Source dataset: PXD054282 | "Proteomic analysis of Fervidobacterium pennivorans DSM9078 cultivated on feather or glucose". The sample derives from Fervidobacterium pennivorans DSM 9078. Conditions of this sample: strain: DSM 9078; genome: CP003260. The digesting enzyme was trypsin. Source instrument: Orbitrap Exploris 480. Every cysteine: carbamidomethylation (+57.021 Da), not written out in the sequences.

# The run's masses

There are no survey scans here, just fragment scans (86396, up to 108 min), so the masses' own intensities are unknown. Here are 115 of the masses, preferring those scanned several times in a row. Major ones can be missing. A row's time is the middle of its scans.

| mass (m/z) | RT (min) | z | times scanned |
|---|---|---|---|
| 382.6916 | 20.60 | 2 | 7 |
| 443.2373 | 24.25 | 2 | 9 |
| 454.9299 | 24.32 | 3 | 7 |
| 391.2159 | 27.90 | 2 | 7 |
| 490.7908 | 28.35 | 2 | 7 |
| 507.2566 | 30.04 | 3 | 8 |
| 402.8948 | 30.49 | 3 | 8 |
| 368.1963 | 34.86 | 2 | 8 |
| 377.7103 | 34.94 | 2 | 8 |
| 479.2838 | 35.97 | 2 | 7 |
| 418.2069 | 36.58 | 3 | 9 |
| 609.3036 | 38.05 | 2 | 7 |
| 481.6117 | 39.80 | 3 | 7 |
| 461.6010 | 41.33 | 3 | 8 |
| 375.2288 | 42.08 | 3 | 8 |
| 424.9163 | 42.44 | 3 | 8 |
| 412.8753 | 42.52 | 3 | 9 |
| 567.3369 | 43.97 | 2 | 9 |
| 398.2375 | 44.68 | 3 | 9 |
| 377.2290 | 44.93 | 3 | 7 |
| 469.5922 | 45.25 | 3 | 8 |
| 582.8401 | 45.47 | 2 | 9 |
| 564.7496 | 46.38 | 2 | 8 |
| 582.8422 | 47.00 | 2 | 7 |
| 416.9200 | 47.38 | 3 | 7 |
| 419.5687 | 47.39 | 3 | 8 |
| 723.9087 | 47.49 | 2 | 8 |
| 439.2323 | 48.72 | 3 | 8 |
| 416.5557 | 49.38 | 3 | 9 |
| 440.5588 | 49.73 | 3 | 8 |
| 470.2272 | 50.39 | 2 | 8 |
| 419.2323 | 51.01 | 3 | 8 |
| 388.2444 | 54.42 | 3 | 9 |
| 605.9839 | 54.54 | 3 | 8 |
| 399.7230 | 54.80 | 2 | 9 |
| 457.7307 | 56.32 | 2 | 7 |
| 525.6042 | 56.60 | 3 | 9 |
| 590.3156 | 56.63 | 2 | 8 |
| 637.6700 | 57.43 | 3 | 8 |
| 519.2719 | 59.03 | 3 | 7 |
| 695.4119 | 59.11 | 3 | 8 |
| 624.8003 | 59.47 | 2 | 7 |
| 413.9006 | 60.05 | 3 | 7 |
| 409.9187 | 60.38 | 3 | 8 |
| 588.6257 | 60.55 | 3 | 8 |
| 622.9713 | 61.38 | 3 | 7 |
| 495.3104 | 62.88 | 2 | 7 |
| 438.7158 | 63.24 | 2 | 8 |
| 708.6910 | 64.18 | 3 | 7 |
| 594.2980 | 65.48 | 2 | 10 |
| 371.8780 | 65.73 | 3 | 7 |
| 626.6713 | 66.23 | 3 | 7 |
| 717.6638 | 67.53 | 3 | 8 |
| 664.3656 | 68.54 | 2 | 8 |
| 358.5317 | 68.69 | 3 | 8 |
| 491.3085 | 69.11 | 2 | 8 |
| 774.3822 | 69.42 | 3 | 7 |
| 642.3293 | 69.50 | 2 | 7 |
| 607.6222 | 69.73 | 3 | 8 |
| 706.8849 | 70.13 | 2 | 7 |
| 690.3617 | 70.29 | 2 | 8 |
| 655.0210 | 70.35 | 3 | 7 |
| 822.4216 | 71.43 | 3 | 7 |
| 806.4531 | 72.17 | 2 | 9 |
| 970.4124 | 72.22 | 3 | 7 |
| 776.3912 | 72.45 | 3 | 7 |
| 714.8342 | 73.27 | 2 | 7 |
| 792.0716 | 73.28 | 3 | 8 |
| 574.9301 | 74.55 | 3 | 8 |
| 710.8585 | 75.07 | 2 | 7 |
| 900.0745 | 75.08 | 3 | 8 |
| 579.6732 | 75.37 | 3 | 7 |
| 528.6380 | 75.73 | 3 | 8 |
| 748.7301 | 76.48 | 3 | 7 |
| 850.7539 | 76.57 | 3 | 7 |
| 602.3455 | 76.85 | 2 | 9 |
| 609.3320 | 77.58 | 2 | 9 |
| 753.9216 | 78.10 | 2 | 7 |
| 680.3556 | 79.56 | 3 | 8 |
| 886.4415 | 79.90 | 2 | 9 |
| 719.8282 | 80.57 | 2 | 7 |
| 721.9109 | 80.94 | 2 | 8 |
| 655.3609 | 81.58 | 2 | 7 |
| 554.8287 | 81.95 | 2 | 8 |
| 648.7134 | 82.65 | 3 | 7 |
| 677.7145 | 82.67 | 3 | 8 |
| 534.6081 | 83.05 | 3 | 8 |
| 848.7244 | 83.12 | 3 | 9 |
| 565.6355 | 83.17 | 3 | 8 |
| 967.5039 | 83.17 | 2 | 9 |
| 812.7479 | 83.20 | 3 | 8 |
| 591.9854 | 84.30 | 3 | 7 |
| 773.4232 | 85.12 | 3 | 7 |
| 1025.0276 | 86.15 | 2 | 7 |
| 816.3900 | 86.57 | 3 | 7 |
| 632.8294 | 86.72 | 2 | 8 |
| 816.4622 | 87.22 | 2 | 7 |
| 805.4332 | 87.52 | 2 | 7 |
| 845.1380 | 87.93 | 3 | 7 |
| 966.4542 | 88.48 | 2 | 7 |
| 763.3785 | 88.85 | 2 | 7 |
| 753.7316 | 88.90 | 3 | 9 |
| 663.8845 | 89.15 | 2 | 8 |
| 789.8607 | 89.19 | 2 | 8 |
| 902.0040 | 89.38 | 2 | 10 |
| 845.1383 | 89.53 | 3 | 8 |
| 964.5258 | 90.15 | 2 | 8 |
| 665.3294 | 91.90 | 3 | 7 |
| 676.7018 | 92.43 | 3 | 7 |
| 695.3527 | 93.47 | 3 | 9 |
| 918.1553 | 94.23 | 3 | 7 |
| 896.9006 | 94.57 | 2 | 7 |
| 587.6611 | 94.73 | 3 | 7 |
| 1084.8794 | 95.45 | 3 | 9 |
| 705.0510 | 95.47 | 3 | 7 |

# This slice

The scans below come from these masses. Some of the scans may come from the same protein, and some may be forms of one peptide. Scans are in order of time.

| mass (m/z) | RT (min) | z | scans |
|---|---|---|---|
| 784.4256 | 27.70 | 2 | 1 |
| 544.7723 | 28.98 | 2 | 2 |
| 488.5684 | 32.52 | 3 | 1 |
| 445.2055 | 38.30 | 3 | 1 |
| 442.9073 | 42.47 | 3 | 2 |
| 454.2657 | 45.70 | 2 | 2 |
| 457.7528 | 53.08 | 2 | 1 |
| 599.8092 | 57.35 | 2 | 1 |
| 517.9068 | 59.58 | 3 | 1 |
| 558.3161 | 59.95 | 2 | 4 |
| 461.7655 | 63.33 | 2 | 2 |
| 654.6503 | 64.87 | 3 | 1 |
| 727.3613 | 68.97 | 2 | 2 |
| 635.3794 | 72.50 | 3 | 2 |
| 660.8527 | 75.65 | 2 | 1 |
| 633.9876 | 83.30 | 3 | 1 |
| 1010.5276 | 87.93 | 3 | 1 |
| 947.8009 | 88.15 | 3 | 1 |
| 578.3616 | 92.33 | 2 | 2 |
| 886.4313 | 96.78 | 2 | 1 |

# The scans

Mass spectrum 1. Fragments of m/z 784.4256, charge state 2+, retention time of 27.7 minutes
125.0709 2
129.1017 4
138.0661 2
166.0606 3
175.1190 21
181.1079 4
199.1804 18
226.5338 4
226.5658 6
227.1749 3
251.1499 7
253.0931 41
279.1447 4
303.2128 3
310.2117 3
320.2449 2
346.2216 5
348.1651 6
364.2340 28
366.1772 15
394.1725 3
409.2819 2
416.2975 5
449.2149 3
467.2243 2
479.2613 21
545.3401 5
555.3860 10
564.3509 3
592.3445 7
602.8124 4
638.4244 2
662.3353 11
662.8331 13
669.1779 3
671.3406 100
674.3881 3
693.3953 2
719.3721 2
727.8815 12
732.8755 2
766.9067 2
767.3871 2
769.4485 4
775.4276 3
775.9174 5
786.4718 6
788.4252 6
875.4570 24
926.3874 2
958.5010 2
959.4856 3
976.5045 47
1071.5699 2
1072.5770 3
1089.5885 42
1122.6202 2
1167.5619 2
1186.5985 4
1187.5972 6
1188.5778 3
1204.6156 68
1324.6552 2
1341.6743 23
Sequences that fit: {"IIHDLTSNEELKR": 0.99}
Labelled peaks: 671.3406 is y11^2+, 1204.6156 is y10, 976.5045 is y8, 1089.5885 is y9, 253.0931 is internal HD, 364.2340 is b3, 875.4570 is y7, 1341.6743 is y11, 479.2613 is b4, 175.1190 is y1, 199.1804 is a2, 366.1772 is internal IHD, 662.8331 is y11-17^2+, 727.8815 is y12^2+, 662.3353 is y11-18^2+, 592.3445 is b5, 251.1499 is internal IH, 1187.5972 is y10-17, 788.4252 is y6, 545.3401 is y4, 416.2975 is y3, 775.9174 is precursor-17^2+, 346.2216 is b3-18, 602.8124 is y10^2+, 1186.5985 is y10-18, 564.3509 is a5, 674.3881 is y5, 227.1749 is b2, 959.4856 is y8-17, 303.2128 is y2, 467.2243 is internal HDLT, 693.3953 is b6, 1324.6552 is y11-17, 958.5010 is y8-18, 719.3721 is y12-17^2+, 1071.5699 is y9-18

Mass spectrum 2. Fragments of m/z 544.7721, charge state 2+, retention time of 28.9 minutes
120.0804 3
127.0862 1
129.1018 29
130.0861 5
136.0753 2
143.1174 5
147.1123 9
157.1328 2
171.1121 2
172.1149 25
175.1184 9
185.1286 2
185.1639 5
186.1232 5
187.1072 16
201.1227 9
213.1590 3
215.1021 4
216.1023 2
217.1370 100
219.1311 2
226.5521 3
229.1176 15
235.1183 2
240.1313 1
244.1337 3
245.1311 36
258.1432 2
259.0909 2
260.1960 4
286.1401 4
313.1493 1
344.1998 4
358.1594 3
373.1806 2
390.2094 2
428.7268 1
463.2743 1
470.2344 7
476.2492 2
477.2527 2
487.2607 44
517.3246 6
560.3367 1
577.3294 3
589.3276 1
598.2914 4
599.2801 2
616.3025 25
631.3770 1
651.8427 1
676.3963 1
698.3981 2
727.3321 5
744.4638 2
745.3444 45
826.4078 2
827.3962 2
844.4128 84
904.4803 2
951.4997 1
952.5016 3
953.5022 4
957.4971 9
Sequences that fit: {"MIVEEPSQR": 0.99}
Labelled peaks: 217.1370 is a2, 844.4128 is y7, 745.3444 is y6, 487.2607 is y4, 245.1311 is b2, 616.3025 is y5, 229.1176 is internal VE, 175.1184 is y1, 201.1227 is internal VE-28, 957.4971 is y8, 470.2344 is y4-17, 727.3321 is y6-18, 185.1639 is internal IV-28, 344.1998 is b3, 598.2914 is y5-18, 213.1590 is internal IV, 358.1594 is internal VEE, 244.1337 is y4^2+, 259.0909 is internal EE, 826.4078 is y7-18, 390.2094 is y3, 599.2801 is y5-17, 373.1806 is y6^2+, 313.1493 is internal PSQ

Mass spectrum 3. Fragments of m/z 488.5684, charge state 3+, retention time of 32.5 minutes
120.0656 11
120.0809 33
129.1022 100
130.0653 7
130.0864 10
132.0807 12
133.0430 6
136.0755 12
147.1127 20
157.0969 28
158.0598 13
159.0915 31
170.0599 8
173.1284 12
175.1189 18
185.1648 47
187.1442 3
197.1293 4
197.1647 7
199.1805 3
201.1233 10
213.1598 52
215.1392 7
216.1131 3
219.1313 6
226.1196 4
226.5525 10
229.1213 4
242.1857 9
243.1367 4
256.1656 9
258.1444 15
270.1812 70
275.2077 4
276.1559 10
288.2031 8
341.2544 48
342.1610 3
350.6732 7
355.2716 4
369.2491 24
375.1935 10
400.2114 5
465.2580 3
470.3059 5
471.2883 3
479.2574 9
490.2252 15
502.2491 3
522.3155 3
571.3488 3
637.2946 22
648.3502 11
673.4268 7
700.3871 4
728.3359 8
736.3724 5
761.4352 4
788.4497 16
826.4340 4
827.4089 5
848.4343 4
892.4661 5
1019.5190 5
Sequences that fit: {"KEHEGFVFDAER": 0.99}
Labelled peaks: 120.0809 is immonium F, 637.2946 is y5, 175.1189 is y1, 490.2252 is y4, 258.1444 is b2, 728.3359 is b6, 827.4089 is b7
Another precursor seems to contribute: KLTVEELCNKVK [z=3] - 147.1127 is y1, 242.1857 is b2, 571.3488 is b5, 648.3502 is y5, 700.3871 is b6, 761.4352 is y6, 1019.5190 is y8

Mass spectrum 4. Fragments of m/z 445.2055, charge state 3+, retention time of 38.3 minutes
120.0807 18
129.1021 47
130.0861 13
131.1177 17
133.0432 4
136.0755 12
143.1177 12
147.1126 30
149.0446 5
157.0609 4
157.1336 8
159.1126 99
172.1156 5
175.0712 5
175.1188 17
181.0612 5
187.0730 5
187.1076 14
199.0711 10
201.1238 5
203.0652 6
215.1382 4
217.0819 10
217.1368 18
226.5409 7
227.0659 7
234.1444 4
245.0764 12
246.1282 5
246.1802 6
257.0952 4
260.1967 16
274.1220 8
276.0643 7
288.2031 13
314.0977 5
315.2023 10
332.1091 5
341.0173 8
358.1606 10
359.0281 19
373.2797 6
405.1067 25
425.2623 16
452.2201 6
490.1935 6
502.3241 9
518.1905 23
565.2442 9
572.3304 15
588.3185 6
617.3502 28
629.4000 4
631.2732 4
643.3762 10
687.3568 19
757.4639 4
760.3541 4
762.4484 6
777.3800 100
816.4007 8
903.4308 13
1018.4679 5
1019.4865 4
Sequences that fit: {"SVEDSEDFHLR": 0.99}
Labelled peaks: 159.1126 is a2, 687.3568 is y5, 120.0807 is immonium F, 175.1188 is y1, 425.2623 is y3, 572.3304 is y4, 187.1076 is b2, 903.4308 is y7, 288.2031 is y2, 565.2442 is y9-18^2+, 816.4007 is y6, 452.2201 is y7^2+, 314.0977 is internal EDS-18, 332.1091 is internal EDS, 1018.4679 is y8

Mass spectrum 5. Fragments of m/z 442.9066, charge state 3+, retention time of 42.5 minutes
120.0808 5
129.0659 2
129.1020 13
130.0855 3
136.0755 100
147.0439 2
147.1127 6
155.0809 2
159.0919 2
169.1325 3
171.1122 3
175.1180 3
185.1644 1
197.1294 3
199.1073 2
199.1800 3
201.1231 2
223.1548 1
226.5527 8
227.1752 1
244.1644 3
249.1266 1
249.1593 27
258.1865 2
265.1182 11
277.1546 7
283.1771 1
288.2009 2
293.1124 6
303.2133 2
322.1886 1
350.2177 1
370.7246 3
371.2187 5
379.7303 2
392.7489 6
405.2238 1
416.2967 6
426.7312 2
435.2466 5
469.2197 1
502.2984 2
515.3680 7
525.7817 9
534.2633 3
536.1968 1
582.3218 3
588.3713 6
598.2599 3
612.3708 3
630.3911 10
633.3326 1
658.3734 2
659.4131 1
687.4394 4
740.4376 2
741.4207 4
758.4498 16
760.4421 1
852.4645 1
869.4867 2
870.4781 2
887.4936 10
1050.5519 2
Sequences that fit: {"YLYEQDVLRK": 0.99}
Labelled peaks: 136.0755 is immonium Y, 249.1593 is a2, 758.4498 is y6, 129.1020 is y1-18, 265.1182 is internal YE-28, 630.3911 is y5, 887.4936 is y7, 525.7817 is y8^2+, 515.3680 is y4, 277.1546 is b2, 416.2967 is y3, 147.1127 is y1, 293.1124 is internal YE, 435.2466 is y7-18^2+, 371.2187 is y6-17^2+, 741.4207 is y6-17, 582.3218 is y9^2+, 130.0855 is y1-17, 370.7246 is y6-18^2+, 303.2133 is y2, 258.1865 is y4^2+, 379.7303 is y6^2+, 1050.5519 is y8, 869.4867 is y7-18, 740.4376 is y6-18, 536.1968 is internal YEQD

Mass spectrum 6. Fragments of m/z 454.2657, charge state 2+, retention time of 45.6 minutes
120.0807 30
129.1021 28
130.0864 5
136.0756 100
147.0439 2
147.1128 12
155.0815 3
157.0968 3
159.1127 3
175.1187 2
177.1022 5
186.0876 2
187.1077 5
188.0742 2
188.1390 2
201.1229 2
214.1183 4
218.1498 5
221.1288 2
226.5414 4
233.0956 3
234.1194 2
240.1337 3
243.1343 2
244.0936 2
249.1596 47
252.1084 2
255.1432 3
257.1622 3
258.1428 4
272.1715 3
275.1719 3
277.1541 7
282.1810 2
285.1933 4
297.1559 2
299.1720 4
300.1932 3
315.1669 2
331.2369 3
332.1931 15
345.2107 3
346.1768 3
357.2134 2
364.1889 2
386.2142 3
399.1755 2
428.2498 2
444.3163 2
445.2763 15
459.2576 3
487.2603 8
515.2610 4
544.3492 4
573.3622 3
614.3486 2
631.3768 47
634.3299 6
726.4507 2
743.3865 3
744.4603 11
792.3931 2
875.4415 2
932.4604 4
Sequences that fit: {"YLSVLGQK": 0.99}
Labelled peaks: 136.0756 is immonium Y, 631.3768 is y6, 249.1596 is a2, 129.1021 is y1-18, 332.1931 is y3, 445.2763 is y4, 147.1128 is y1, 744.4603 is y7, 277.1541 is b2, 130.0864 is y1-17, 187.1077 is internal SV, 258.1428 is y2-17, 544.3492 is y5, 299.1720 is internal LGQ, 300.1932 is internal LSV, 275.1719 is y2, 257.1622 is y2-18, 159.1127 is internal SV-28, 346.1768 is b3-18, 315.1669 is y3-17, 614.3486 is y6-17, 186.0876 is internal GQ, 726.4507 is y7-18, 282.1810 is internal LSV-18, 201.1229 is internal LS, 357.2134 is internal SVLG, 428.2498 is y4-17, 364.1889 is b3

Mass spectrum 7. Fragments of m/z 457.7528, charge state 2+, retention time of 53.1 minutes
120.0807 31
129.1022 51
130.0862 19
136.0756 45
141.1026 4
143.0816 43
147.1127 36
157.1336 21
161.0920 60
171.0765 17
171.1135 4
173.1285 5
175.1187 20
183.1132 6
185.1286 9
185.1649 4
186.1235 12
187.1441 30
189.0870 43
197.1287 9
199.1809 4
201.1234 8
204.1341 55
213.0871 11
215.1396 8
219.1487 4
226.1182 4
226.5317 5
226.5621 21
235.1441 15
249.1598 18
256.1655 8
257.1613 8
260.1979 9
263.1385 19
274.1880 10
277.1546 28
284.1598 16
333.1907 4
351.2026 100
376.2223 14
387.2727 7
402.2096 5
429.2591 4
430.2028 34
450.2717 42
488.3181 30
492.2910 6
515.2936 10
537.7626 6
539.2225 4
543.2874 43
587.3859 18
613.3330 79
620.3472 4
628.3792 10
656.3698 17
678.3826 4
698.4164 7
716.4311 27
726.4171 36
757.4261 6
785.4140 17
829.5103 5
Sequences that fit: {"STIYVFGK": 0.99}
Labelled peaks: 351.2026 is y3, 613.3330 is y5, 161.0920 is a2, 204.1341 is y2, 129.1022 is y1-18, 136.0756 is immonium Y, 189.0870 is b2, 450.2717 is y4, 147.1127 is y1, 726.4171 is y6, 120.0807 is immonium F, 187.1441 is internal TI-28, 277.1546 is internal IY, 130.0862 is y1-17, 263.1385 is internal YV, 249.1598 is internal IY-28, 171.0765 is b2-18, 284.1598 is b3-18, 235.1441 is internal YV-28, 376.2223 is internal IYV, 186.1235 is y2-18, 197.1287 is internal TI-18, 215.1396 is internal TI, 333.1907 is y3-18
Another precursor seems to contribute: RGSEIIEVTIVR [z=3] - 175.1187 is y1, 274.1880 is y2, 387.2727 is y3, 430.2028 is b4, 488.3181 is y4, 543.2874 is b5, 587.3859 is y5, 656.3698 is b6, 716.4311 is y6, 785.4140 is b7, 829.5103 is y7

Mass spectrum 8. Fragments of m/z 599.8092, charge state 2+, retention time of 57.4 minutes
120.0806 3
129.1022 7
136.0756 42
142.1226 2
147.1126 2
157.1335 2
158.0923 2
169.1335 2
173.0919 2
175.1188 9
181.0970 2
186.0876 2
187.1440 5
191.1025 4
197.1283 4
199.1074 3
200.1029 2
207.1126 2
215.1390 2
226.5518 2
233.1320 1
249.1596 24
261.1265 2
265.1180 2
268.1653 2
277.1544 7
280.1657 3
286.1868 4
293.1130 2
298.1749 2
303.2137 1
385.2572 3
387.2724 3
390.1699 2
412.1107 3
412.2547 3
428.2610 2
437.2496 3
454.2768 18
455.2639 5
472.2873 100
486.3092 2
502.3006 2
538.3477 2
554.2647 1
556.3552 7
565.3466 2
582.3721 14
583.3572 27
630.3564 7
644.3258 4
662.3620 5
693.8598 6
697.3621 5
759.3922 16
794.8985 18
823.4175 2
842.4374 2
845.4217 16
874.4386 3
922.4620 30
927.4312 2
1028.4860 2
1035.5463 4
Compared with scan 5, the neutral mass is about 128.09 Da lighter. Recurring here: that scan's b2. Moved by the same mass: that scan's y2 to 175.1188 (y1 here), y4 to 387.2724 (y3 here), y5 to 502.3006 (y4 here), y6 to 630.3564 (y5 here), y7 to 759.3922 (y6 here).
Sequences that fit: {"YLYEQDVLR": 0.99}
Labelled peaks: 136.0756 is immonium Y, 922.4620 is y7, 249.1596 is a2, 759.3922 is y6, 175.1188 is y1, 630.3564 is y5, 277.1544 is b2, 1035.5463 is y8, 387.2724 is y3, 502.3006 is y4, 158.0923 is y1-17

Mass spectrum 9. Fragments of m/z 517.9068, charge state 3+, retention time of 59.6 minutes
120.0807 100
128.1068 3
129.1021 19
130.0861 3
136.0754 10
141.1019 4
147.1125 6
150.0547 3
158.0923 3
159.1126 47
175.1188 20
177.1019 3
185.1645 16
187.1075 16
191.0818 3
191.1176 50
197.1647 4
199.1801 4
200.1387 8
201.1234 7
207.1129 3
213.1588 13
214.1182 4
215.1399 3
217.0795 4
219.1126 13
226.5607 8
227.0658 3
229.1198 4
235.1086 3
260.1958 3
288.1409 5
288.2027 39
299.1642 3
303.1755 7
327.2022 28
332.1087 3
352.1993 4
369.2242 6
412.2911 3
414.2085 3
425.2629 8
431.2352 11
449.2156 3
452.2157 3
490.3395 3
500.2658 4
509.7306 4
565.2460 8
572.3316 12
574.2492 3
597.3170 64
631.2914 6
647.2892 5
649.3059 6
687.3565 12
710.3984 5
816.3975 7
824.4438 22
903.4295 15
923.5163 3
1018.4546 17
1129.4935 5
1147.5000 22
Against scan 4, this peptide measures about 218.10 Da heavier. The peaks in common include scan 4's y2, y3, y4, y5, y6, y7, y7^2+ and y8.
Sequences that fit: {"AFSVEDSEDFHLR": 0.99}
Labelled peaks: 120.0807 is immonium F, 191.1176 is a2, 159.1126 is internal SV-28, 288.2027 is y2, 1147.5000 is y9, 175.1188 is y1, 1018.4546 is y8, 187.1075 is internal SV, 903.4295 is y7, 219.1126 is b2, 572.3316 is y4, 687.3565 is y5, 565.2460 is y9-18^2+, 425.2629 is y3, 816.3975 is y6, 201.1234 is internal VE-28, 1129.4935 is y9-18, 217.0795 is internal SE, 509.7306 is y8^2+, 229.1198 is internal VE, 452.2157 is y7^2+, 574.2492 is y9^2+, 207.1129 is internal FS-28, 332.1087 is internal EDS, 158.0923 is y1-17, 235.1086 is internal FS

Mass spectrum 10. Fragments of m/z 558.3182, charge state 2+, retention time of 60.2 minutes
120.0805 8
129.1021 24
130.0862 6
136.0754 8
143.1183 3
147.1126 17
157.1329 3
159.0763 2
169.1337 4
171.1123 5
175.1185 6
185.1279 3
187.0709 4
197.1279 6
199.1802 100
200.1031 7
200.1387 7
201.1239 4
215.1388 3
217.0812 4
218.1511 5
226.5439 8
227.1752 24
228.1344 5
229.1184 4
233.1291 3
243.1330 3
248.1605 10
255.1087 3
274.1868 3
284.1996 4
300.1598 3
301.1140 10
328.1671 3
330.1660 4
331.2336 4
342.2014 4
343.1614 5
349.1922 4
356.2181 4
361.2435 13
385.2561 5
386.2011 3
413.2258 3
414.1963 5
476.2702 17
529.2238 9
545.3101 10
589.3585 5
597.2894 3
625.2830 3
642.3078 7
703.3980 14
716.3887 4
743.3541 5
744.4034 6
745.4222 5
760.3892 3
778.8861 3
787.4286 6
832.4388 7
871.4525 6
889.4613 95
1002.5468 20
Sequences that fit: {"LLGENIDLTK": 0.99}
Labelled peaks: 199.1802 is a2, 889.4613 is y8, 129.1021 is y1-18, 227.1752 is b2, 1002.5468 is y9, 147.1126 is y1, 476.2702 is y4, 703.3980 is y6, 361.2435 is y3, 248.1605 is y2, 301.1140 is internal GEN, 832.4388 is y7, 200.1387 is internal NI-28, 130.0862 is y1-17, 871.4525 is y8-18, 197.1279 is internal LT-18, 414.1963 is internal LGEN, 589.3585 is y5, 343.1614 is internal NID, 228.1344 is internal NI, 171.1123 is internal LG, 342.2014 is internal IDL, 187.0709 is internal GE, 284.1996 is b3, 229.1184 is internal ID, 201.1239 is internal ID-28, 330.1660 is internal DLT, 215.1388 is internal LT, 143.1183 is internal LG-28, 159.0763 is internal GE-28
Another precursor seems to contribute: IKEIM(ox)EAVSIPVMAK [z=3] - 218.1511 is y2, 349.1922 is y3, 545.3101 is y5, 745.4222 is y7, 760.3892 is b6

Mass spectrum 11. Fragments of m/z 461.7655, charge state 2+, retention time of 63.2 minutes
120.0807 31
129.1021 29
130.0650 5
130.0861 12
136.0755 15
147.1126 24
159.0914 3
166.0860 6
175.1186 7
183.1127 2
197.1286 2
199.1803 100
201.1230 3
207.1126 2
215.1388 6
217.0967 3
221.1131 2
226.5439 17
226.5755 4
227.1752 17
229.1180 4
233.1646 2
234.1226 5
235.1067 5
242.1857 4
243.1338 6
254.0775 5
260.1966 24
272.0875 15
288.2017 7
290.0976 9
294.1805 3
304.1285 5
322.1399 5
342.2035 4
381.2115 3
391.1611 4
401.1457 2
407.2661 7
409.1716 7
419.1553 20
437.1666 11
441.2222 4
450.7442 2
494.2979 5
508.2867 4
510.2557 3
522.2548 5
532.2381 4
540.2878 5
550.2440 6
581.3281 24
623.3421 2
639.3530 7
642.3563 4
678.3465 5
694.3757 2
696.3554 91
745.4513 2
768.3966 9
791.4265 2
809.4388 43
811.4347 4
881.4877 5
Sequences that fit: {"LLDSSFLK": 0.50, "LLDSSFIK": 0.50}
I/L variants: identical fragment masses.
Labelled peaks, taking the likeliest candidate: 199.1803 is a2, 696.3554 is y6, 809.4388 is y7, 120.0807 is immonium F, 129.1021 is y1-18, 260.1966 is y2, 581.3281 is y5, 147.1126 is y1, 227.1752 is b2, 272.0875 is internal DSS-18, 130.0861 is y1-17, 437.1666 is internal DSSF, 290.0976 is internal DSS, 407.2661 is y3, 494.2979 is y4, 678.3465 is y6-18, 304.1285 is internal SSF-18, 235.1067 is internal SF, 322.1399 is internal SSF, 229.1180 is internal LD, 242.1857 is y2-18, 342.2035 is b3, 201.1230 is internal LD-28, 217.0967 is internal SF-18, 207.1126 is internal SF-28, 791.4265 is y7-18

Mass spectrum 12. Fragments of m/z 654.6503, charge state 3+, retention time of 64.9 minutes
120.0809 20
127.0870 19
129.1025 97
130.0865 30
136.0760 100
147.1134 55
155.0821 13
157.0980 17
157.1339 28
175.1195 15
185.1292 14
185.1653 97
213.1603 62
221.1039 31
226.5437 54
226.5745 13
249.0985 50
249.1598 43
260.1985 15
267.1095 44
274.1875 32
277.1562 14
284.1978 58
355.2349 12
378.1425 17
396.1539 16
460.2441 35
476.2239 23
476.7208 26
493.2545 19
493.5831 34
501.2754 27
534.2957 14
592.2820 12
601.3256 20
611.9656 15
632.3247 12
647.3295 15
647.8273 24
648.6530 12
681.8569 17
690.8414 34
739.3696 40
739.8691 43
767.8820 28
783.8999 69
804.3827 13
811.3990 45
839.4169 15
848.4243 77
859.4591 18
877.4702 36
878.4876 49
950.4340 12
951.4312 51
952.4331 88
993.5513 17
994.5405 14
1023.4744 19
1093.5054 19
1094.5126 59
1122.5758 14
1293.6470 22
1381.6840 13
Sequences that fit: {"EHEGFVFDAERLEEVR": 0.90}
Labelled peaks: 848.4243 is y14^2+, 783.8999 is y13^2+, 249.0985 is b2-18, 267.1095 is b2, 274.1875 is y2, 501.2754 is y8^2+, 120.0809 is immonium F, 681.8569 is y11^2+, 378.1425 is b3-18, 396.1539 is b3, 175.1195 is y1, 839.4169 is y14-18^2+, 648.6530 is precursor-18^3+, 632.3247 is y10^2+

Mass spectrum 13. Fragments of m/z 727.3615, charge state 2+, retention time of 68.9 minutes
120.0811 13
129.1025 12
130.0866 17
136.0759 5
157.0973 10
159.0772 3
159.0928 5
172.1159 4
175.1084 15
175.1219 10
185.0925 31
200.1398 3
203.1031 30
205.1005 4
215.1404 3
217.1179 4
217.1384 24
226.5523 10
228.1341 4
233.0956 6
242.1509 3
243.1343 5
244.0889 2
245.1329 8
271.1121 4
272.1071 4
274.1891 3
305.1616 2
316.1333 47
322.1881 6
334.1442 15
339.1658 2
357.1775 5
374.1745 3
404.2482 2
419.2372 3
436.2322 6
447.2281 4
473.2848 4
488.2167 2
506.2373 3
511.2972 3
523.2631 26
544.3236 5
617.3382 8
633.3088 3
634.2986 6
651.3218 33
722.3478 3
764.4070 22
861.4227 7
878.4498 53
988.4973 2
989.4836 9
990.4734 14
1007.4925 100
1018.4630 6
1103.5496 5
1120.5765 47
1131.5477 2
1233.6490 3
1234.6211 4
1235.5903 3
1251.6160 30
Sequences that fit: {"TTMIENLQSNFR": 0.99}
Labelled peaks: 1007.4925 is y8, 878.4498 is y7, 1120.5765 is y9, 316.1333 is b3-18, 651.3218 is y5, 185.0925 is b2-18, 203.1031 is b2, 1251.6160 is y10, 523.2631 is y4, 217.1384 is internal MI-28, 764.4070 is y6, 334.1442 is b3, 175.1084 is a2, 990.4734 is y8-17, 120.0811 is immonium F, 175.1219 is y1, 989.4836 is y8-18, 245.1329 is internal MI, 861.4227 is y7-17, 322.1881 is y2, 436.2322 is y3, 634.2986 is y5-17, 233.0956 is internal TM, 357.1775 is internal IEN, 1103.5496 is y9-17, 243.1343 is internal IE, 228.1341 is internal NL, 205.1005 is internal TM-28, 447.2281 is b4, 633.3088 is y5-18, 215.1404 is internal IE-28, 200.1398 is internal NL-28, 374.1745 is internal MIE, 506.2373 is y4-17, 242.1509 is internal LQ, 488.2167 is internal MIEN, 305.1616 is y2-17, 339.1658 is internal IEN-18

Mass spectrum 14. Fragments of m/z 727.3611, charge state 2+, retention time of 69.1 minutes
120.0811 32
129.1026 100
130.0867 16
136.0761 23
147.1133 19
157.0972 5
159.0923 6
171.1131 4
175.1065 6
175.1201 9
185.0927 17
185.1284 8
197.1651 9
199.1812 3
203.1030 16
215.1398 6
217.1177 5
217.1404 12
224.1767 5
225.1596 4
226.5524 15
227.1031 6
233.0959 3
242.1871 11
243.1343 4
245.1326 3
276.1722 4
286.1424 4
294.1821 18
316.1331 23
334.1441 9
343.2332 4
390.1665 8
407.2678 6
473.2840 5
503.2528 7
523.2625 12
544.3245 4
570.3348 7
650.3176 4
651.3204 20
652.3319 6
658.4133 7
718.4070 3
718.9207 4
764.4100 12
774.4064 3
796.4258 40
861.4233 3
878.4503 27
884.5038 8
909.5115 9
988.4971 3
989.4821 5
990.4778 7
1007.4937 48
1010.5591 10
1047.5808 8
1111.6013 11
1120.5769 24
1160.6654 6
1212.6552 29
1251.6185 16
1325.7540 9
The same precursor as scan 13 and at about the same time. Recurring here: scan 13's y1, y4, y5, y6, y7, y8, y9 and y10.
Sequences that fit: {"TTMIENLQSNFR": 0.99}
Labelled peaks: 1007.4937 is y8, 120.0811 is immonium F, 878.4503 is y7, 1120.5769 is y9, 316.1331 is b3-18, 651.3204 is y5, 185.0927 is b2-18, 203.1030 is b2, 1251.6185 is y10, 523.2625 is y4, 764.4100 is y6, 175.1201 is y1, 334.1441 is b3, 175.1065 is a2, 989.4821 is y8-18, 861.4233 is y7-17

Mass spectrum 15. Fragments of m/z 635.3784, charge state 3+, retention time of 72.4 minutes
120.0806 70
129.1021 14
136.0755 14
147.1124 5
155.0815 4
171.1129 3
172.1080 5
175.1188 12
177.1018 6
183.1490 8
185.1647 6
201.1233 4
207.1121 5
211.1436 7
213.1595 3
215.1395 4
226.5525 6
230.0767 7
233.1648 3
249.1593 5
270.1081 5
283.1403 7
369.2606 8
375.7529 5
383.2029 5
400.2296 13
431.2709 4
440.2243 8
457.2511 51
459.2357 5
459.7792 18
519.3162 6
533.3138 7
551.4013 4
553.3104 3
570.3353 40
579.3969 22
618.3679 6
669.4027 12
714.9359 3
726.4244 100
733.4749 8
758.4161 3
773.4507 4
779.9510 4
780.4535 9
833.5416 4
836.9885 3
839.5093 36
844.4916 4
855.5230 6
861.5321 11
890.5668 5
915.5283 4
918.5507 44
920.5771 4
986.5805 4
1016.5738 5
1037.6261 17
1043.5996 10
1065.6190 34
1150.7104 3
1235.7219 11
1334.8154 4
Sequences that fit: {"VLRPLPGQGFIGVIGPQR": 0.99}
Labelled peaks: 726.4244 is y7, 120.0806 is immonium F, 457.2511 is y4, 918.5507 is b9, 570.3353 is y5, 839.5093 is y8, 1065.6190 is b10, 579.3969 is b5, 459.7792 is b9^2+, 1037.6261 is a10, 400.2296 is y3, 669.4027 is y6, 175.1188 is y1, 1235.7219 is b12, 861.5321 is b8, 1043.5996 is y10, 440.2243 is y4-17, 369.2606 is b3, 733.4749 is b7, 183.1490 is internal PL-28, 283.1403 is internal PGQ, 533.3138 is b10^2+, 211.1436 is internal PL, 185.1647 is a2, 618.3679 is b12^2+, 383.2029 is y3-17, 986.5805 is y9, 551.4013 is a5, 431.2709 is b8^2+, 155.0815 is internal PG, 171.1129 is internal IG, 213.1595 is b2, 553.3104 is y5-17

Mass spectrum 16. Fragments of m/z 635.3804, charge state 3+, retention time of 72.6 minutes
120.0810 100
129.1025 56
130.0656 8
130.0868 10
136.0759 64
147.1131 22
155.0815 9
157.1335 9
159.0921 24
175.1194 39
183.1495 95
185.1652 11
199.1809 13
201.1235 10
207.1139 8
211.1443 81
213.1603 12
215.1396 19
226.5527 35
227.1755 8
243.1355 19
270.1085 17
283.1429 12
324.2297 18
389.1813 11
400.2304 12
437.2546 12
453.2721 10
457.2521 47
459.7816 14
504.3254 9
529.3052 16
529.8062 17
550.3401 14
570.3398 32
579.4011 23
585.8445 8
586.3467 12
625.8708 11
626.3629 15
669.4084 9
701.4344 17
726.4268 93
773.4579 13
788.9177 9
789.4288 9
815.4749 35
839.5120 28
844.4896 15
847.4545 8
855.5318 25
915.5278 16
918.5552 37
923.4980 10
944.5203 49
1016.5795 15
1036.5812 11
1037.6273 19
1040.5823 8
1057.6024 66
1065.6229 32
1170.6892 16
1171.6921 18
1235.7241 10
Same precursor as scan 15 and at about the same time. Recurring here: that scan's b12, y1, y3, y4, y5, y6, y7 and y8.
Sequences that fit: {"VLRPLPGQGFIGVIGPQR": 0.99}
Labelled peaks: 120.0810 is immonium F, 726.4268 is y7, 457.2521 is y4, 175.1194 is y1, 918.5552 is b9, 570.3398 is y5, 1065.6229 is b10, 839.5120 is y8, 579.4011 is b5, 1037.6273 is a10, 459.7816 is b9^2+, 213.1603 is b2, 400.2304 is y3, 283.1429 is internal PGQ, 185.1652 is a2, 1235.7241 is b12, 669.4084 is y6

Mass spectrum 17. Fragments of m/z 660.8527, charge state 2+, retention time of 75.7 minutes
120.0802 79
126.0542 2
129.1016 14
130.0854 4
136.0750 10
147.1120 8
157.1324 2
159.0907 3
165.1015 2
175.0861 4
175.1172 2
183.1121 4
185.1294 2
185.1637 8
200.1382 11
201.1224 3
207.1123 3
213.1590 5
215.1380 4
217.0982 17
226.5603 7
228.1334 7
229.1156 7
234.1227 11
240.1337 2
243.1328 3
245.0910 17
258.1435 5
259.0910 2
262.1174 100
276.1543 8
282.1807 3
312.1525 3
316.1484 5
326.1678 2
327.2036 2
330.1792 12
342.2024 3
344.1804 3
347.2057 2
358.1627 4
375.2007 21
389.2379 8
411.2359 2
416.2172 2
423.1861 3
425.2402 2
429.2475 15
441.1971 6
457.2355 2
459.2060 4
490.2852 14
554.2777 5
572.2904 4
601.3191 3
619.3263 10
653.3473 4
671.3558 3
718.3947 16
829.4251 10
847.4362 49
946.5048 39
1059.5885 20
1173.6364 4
Sequences that fit: {"FNLVEVETLEK": 0.99}
Labelled peaks: 262.1174 is b2, 120.0802 is immonium F, 847.4362 is y7, 946.5048 is y8, 375.2007 is b3, 1059.5885 is y9, 245.0910 is b2-17, 718.3947 is y6, 129.1016 is y1-18, 490.2852 is y4, 200.1382 is internal NL-28, 234.1227 is a2, 619.3263 is y5, 829.4251 is y7-18, 147.1120 is y1, 276.1543 is y2, 389.2379 is y3, 185.1637 is internal LV-28, 228.1334 is internal NL, 229.1156 is internal VE, 258.1435 is y2-18, 213.1590 is internal LV, 1173.6364 is y10, 459.2060 is internal EVET, 215.1380 is internal TL, 130.0854 is y1-17, 201.1224 is internal VE-28, 243.1328 is internal LE, 342.2024 is internal LVE, 344.1804 is internal ETL, 601.3191 is y5-18, 326.1678 is internal ETL-18, 347.2057 is a3, 327.2036 is internal NLV

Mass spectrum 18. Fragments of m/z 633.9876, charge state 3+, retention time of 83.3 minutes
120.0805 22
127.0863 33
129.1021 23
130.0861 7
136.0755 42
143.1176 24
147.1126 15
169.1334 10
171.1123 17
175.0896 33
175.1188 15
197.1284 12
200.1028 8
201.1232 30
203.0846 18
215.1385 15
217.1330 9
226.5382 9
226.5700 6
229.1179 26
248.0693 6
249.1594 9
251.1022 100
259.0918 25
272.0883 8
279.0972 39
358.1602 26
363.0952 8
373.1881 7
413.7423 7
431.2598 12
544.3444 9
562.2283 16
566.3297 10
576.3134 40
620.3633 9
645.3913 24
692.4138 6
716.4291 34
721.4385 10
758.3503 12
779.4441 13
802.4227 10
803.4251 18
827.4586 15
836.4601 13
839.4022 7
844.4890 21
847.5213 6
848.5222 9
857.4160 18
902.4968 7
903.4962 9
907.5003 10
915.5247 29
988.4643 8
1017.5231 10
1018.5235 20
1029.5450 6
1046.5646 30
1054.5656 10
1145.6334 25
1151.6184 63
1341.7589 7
Sequences that fit: {"DYVEEIPFQNVFGSKK": 0.90}
Labelled peaks: 251.1022 is a2, 1151.6184 is y10, 136.0755 is immonium Y, 576.3134 is y10^2+, 279.0972 is b2, 358.1602 is internal VEE, 129.1021 is y1-18, 120.0805 is immonium F, 147.1126 is y1, 779.4441 is y7, 907.5003 is y8, 802.4227 is y14-18^2+, 1054.5656 is y9, 566.3297 is y5, 130.0861 is y1-17, 373.1881 is internal PFQ

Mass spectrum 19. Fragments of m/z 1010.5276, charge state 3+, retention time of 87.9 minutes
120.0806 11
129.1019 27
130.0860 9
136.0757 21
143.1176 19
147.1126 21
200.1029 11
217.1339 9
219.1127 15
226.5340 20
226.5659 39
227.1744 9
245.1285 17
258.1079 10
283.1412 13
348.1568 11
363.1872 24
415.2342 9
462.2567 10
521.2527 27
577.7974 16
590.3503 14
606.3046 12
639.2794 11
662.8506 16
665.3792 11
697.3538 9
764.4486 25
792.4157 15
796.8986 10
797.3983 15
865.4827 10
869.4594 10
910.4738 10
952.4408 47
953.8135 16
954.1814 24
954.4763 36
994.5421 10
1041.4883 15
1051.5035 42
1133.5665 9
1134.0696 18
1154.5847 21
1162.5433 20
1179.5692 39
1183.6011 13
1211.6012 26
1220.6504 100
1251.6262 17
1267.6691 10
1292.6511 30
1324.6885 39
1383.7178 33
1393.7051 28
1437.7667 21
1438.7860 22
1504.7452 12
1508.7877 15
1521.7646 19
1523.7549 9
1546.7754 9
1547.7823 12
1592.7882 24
Sequences that fit: {"GIPFLHVTSGSDLIAQTLQVCSDKVSEK": 0.99}
Labelled peaks: 952.4408 is y8, 1051.5035 is y9, 1179.5692 is y10, 1324.6885 is b13, 1292.6511 is y11, 1393.7051 is y12, 129.1019 is y1-18, 1211.6012 is b12, 764.4486 is b7, 1592.7882 is y14, 363.1872 is y3, 1437.7667 is b14, 147.1126 is y1, 1154.5847 is b22-17^2+, 1162.5433 is y10-17, 143.1176 is a2, 1521.7646 is y13, 1134.0696 is y21^2+ M+1, 245.1285 is internal PF, 1251.6262 is y23^2+, 662.8506 is b13^2+, 792.4157 is y7, 797.3983 is y14^2+ M+1, 1508.7877 is b15, 590.3503 is y5, 1504.7452 is y13-17, 606.3046 is b12^2+, 665.3792 is b6, 200.1029 is internal AQ, 120.0806 is immonium F, 796.8986 is y14^2+, 869.4594 is b17^2+, 865.4827 is b8, 462.2567 is y4, 130.0860 is y1-17, 697.3538 is y12^2+, 227.1744 is internal LI, 415.2342 is b4, 1133.5665 is y21^2+, 217.1339 is internal PF-28
Another precursor seems to contribute: FAEQYYPEYLANLSSVK [z=2] - 219.1127 is b2, 348.1568 is b3, 639.2794 is b5, 1220.6504 is y11, 1383.7178 is y12, 1546.7754 is y13

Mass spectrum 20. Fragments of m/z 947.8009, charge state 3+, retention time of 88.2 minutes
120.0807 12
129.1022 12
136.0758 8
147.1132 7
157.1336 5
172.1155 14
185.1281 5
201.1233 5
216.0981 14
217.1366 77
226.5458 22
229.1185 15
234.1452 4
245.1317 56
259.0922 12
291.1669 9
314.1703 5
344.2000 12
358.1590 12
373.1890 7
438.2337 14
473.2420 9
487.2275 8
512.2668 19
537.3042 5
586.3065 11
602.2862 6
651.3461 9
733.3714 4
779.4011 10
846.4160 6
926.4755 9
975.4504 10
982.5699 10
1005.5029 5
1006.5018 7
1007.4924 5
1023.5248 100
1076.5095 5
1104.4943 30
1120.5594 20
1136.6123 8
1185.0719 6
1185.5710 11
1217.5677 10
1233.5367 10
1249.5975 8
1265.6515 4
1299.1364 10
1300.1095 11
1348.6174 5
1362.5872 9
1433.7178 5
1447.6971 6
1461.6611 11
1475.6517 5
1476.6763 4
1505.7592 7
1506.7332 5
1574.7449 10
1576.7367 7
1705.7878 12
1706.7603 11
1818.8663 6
Against scan 2, the neutral mass is about 1752.85 Da heavier. Shared peaks include scan 2's b2 and b3. Moved by the same mass, divided by the ion's charge: scan 2's y4^2+ to 1120.5594 (y19^2+ here), y6^2+ to 1249.5975 (y21^2+ here).
Sequences that fit: {"MIVEEPSQRDYVEEIPFQNVFGSK": 0.99}
Labelled peaks: 1023.5248 is y9, 217.1366 is a2, 245.1317 is b2, 1120.5594 is y19^2+, 512.2668 is y9^2+, 229.1185 is internal VE, 438.2337 is y4, 216.0981 is internal SQ, 259.0922 is internal EE, 344.2000 is b3, 1705.7878 is b14, 120.0807 is immonium F, 358.1590 is internal VEE, 129.1022 is y1-18, 1185.5710 is b10, 779.4011 is y7, 1299.1364 is y22^2+, 651.3461 is y6, 291.1669 is y3, 926.4755 is y8, 473.2420 is b4, 1249.5975 is y21^2+, 1136.6123 is y10, 136.0758 is immonium Y, 487.2275 is internal SQRD, 373.1890 is internal PFQ, 147.1132 is y1, 1576.7367 is b13, 1006.5018 is y9-17, 1818.8663 is b15, 602.2862 is b5, 1447.6971 is b12, 1185.0719 is y20^2+, 201.1233 is internal VE-28, 537.3042 is y5, 1005.5029 is y9-18, 1348.6174 is b11, 1265.6515 is y11, 733.3714 is internal PFQNVF, 234.1452 is y2

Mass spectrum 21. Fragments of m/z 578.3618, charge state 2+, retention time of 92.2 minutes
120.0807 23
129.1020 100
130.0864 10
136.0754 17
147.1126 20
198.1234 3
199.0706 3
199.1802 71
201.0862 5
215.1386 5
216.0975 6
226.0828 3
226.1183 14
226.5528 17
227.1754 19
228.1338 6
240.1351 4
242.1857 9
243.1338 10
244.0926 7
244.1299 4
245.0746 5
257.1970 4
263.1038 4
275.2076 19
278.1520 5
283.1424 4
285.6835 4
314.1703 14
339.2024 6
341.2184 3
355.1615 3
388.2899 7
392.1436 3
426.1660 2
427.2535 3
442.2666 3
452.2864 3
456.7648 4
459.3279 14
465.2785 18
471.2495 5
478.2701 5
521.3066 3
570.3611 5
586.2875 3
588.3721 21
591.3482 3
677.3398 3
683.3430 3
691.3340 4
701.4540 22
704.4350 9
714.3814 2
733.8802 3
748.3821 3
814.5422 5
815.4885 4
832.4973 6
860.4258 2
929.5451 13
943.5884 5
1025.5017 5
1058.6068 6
Sequences that fit: {"LLPQLLSIMK": 0.99}
Labelled peaks: 129.1020 is y1-18, 199.1802 is a2, 147.1126 is y1, 227.1754 is b2, 465.2785 is y8^2+, 929.5451 is y8, 130.0864 is y1-17, 704.4350 is y6, 339.2024 is internal LPQ, 832.4973 is y7, 478.2701 is y4, 278.1520 is y2, 456.7648 is y8-17^2+, 591.3482 is y5, 452.2864 is b4, 442.2666 is internal QLLS

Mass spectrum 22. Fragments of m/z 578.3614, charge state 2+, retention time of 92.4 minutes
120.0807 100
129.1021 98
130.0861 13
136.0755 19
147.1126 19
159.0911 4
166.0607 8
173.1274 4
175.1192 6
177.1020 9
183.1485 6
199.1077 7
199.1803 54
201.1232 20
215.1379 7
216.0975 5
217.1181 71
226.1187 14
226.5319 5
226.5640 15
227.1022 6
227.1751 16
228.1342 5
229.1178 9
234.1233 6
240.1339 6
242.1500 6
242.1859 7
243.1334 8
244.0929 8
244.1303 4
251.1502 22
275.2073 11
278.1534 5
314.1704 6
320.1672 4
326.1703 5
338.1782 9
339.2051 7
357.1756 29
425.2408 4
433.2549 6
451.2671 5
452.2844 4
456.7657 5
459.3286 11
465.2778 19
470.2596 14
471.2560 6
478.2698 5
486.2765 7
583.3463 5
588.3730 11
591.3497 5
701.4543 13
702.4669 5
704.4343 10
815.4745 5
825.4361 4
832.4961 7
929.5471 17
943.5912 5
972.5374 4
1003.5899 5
Same precursor as scan 21 and at about the same time. Shared peaks include scan 21's y1, y2, y4, y5, y6, y7, y8 and y8^2+.
Sequences that fit: {"LLPQLLSIMK": 0.99}
Labelled peaks: 129.1021 is y1-18, 199.1803 is a2, 147.1126 is y1, 465.2778 is y8^2+, 929.5471 is y8, 227.1751 is b2, 130.0861 is y1-17, 704.4343 is y6, 832.4961 is y7, 339.2051 is internal LPQ, 456.7657 is y8-17^2+, 278.1534 is y2, 478.2698 is y4, 591.3497 is y5, 815.4745 is y7-17, 452.2844 is b4

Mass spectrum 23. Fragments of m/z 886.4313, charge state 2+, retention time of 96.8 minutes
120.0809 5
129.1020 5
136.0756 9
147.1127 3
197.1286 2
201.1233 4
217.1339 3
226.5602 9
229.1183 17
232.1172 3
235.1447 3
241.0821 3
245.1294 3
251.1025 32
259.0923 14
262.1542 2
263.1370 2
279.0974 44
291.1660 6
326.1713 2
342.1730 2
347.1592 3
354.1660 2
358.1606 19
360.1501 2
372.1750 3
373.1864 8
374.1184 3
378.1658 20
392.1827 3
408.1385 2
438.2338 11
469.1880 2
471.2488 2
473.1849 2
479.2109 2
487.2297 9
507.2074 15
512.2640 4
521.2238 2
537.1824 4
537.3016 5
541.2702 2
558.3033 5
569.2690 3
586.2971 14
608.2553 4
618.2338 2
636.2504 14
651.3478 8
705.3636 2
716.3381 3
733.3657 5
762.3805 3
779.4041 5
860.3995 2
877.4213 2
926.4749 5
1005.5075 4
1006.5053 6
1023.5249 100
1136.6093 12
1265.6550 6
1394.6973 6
Against scan 18, the neutral mass is about 128.09 Da lighter. Shared peaks include that scan's b2 and y1. Moved by the same mass: that scan's y5 to 438.2338 (y4 here), y7 to 651.3478 (y6 here), y8 to 779.4041 (y7 here), y9 to 926.4749 (y8 here), y10 to 1023.5249 (y9 here).
Sequences that fit: {"DYVEEIPFQNVFGSK": 0.99}
Labelled peaks: 1023.5249 is y9, 279.0974 is b2, 251.1025 is a2, 378.1658 is b3, 358.1606 is internal VEE, 229.1183 is internal VE, 507.2074 is b4, 259.0923 is internal EE, 586.2971 is internal PFQNV, 636.2504 is b5, 1136.6093 is y10, 438.2338 is y4, 487.2297 is internal PFQN, 136.0756 is immonium Y, 373.1864 is internal PFQ, 651.3478 is y6, 1394.6973 is y12, 1265.6550 is y11, 1006.5053 is y9-17, 291.1660 is y3, 779.4041 is y7, 120.0809 is immonium F, 733.3657 is internal PFQNVF, 129.1020 is y1-18, 537.3016 is y5, 926.4749 is y8, 1005.5075 is y9-18, 608.2553 is a5, 201.1233 is internal VE-28, 512.2640 is y9^2+, 392.1827 is internal YVE, 762.3805 is y7-17, 241.0821 is internal EE-18, 147.1127 is y1, 245.1294 is internal PF, 372.1750 is internal EEI, 217.1339 is internal PF-28, 235.1447 is internal YV-28, 877.4213 is precursor-18^2+, 263.1370 is internal YV, 354.1660 is internal EEI-18, 479.2109 is a4, 618.2338 is b5-18, 521.2238 is internal YVEE

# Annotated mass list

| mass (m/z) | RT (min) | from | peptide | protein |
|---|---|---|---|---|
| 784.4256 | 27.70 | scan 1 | IIHDLTSNEELKR | Diguanylate cyclase (GGDEF) domain-containing protein (H9UBK8) |
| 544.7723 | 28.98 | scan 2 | MIVEEPSQR | Diguanylate cyclase (GGDEF) domain-containing protein (H9UBK8) |
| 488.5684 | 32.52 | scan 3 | KEHEGFVFDAER | Diguanylate cyclase (GGDEF) domain-containing protein (H9UBK8) |
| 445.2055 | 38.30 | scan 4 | SVEDSEDFHLR | Diguanylate cyclase (GGDEF) domain-containing protein (H9UBK8) |
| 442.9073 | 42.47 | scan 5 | YLYEQDVLRK | Diguanylate cyclase (GGDEF) domain-containing protein (H9UBK8) |
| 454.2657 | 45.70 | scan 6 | YLSVLGQK | Diguanylate cyclase (GGDEF) domain-containing protein (H9UBK8) |
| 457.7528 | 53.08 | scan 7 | STIYVFGK | Diguanylate cyclase (GGDEF) domain-containing protein (H9UBK8) |
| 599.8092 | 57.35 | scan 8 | YLYEQDVLR | Diguanylate cyclase (GGDEF) domain-containing protein (H9UBK8) |
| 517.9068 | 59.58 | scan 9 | AFSVEDSEDFHLR | Diguanylate cyclase (GGDEF) domain-containing protein (H9UBK8) |
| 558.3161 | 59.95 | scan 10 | LLGENIDLTK | Diguanylate cyclase (GGDEF) domain-containing protein (H9UBK8) |
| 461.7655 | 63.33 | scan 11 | LLDSSFLK (I or L uncertain) | Diguanylate cyclase (GGDEF) domain-containing protein (H9UBK8) |
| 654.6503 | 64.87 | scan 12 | EHEGFVFDAERLEEVR | Diguanylate cyclase (GGDEF) domain-containing protein (H9UBK8) |
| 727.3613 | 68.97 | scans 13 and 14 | TTMIENLQSNFR | Diguanylate cyclase (GGDEF) domain-containing protein (H9UBK8) |
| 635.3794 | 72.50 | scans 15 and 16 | VLRPLPGQGFIGVIGPQR | Diguanylate cyclase (GGDEF) domain-containing protein (H9UBK8) |
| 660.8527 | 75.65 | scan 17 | FNLVEVETLEK | Diguanylate cyclase (GGDEF) domain-containing protein (H9UBK8) |
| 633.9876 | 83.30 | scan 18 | DYVEEIPFQNVFGSKK | Diguanylate cyclase (GGDEF) domain-containing protein (H9UBK8) |
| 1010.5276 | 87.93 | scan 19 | GIPFLHVTSGSDLIAQTLQVCSDKVSEK | Diguanylate cyclase (GGDEF) domain-containing protein (H9UBK8) |
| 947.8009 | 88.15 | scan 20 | MIVEEPSQRDYVEEIPFQNVFGSK | Diguanylate cyclase (GGDEF) domain-containing protein (H9UBK8) |
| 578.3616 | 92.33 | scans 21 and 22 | LLPQLLSIMK | Diguanylate cyclase (GGDEF) domain-containing protein (H9UBK8) |
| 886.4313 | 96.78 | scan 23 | DYVEEIPFQNVFGSK | Diguanylate cyclase (GGDEF) domain-containing protein (H9UBK8) |

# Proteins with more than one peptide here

- Scans 1, 2, 3, 4, 5, 6, 7, 8, 9, 10, 11, 12, 13, 14, 15, 16, 17, 18, 19, 20, 21, 22 and 23: 20 peptides of Diguanylate cyclase (GGDEF) domain-containing protein (Ferpe_0784, H9UBK8). These scans cover residues 91-100, 162-182, 187-211, 230-247, 251-262, 265-292, 358-370, 384-391, 419-444 and 463-491 of its 1316 residues.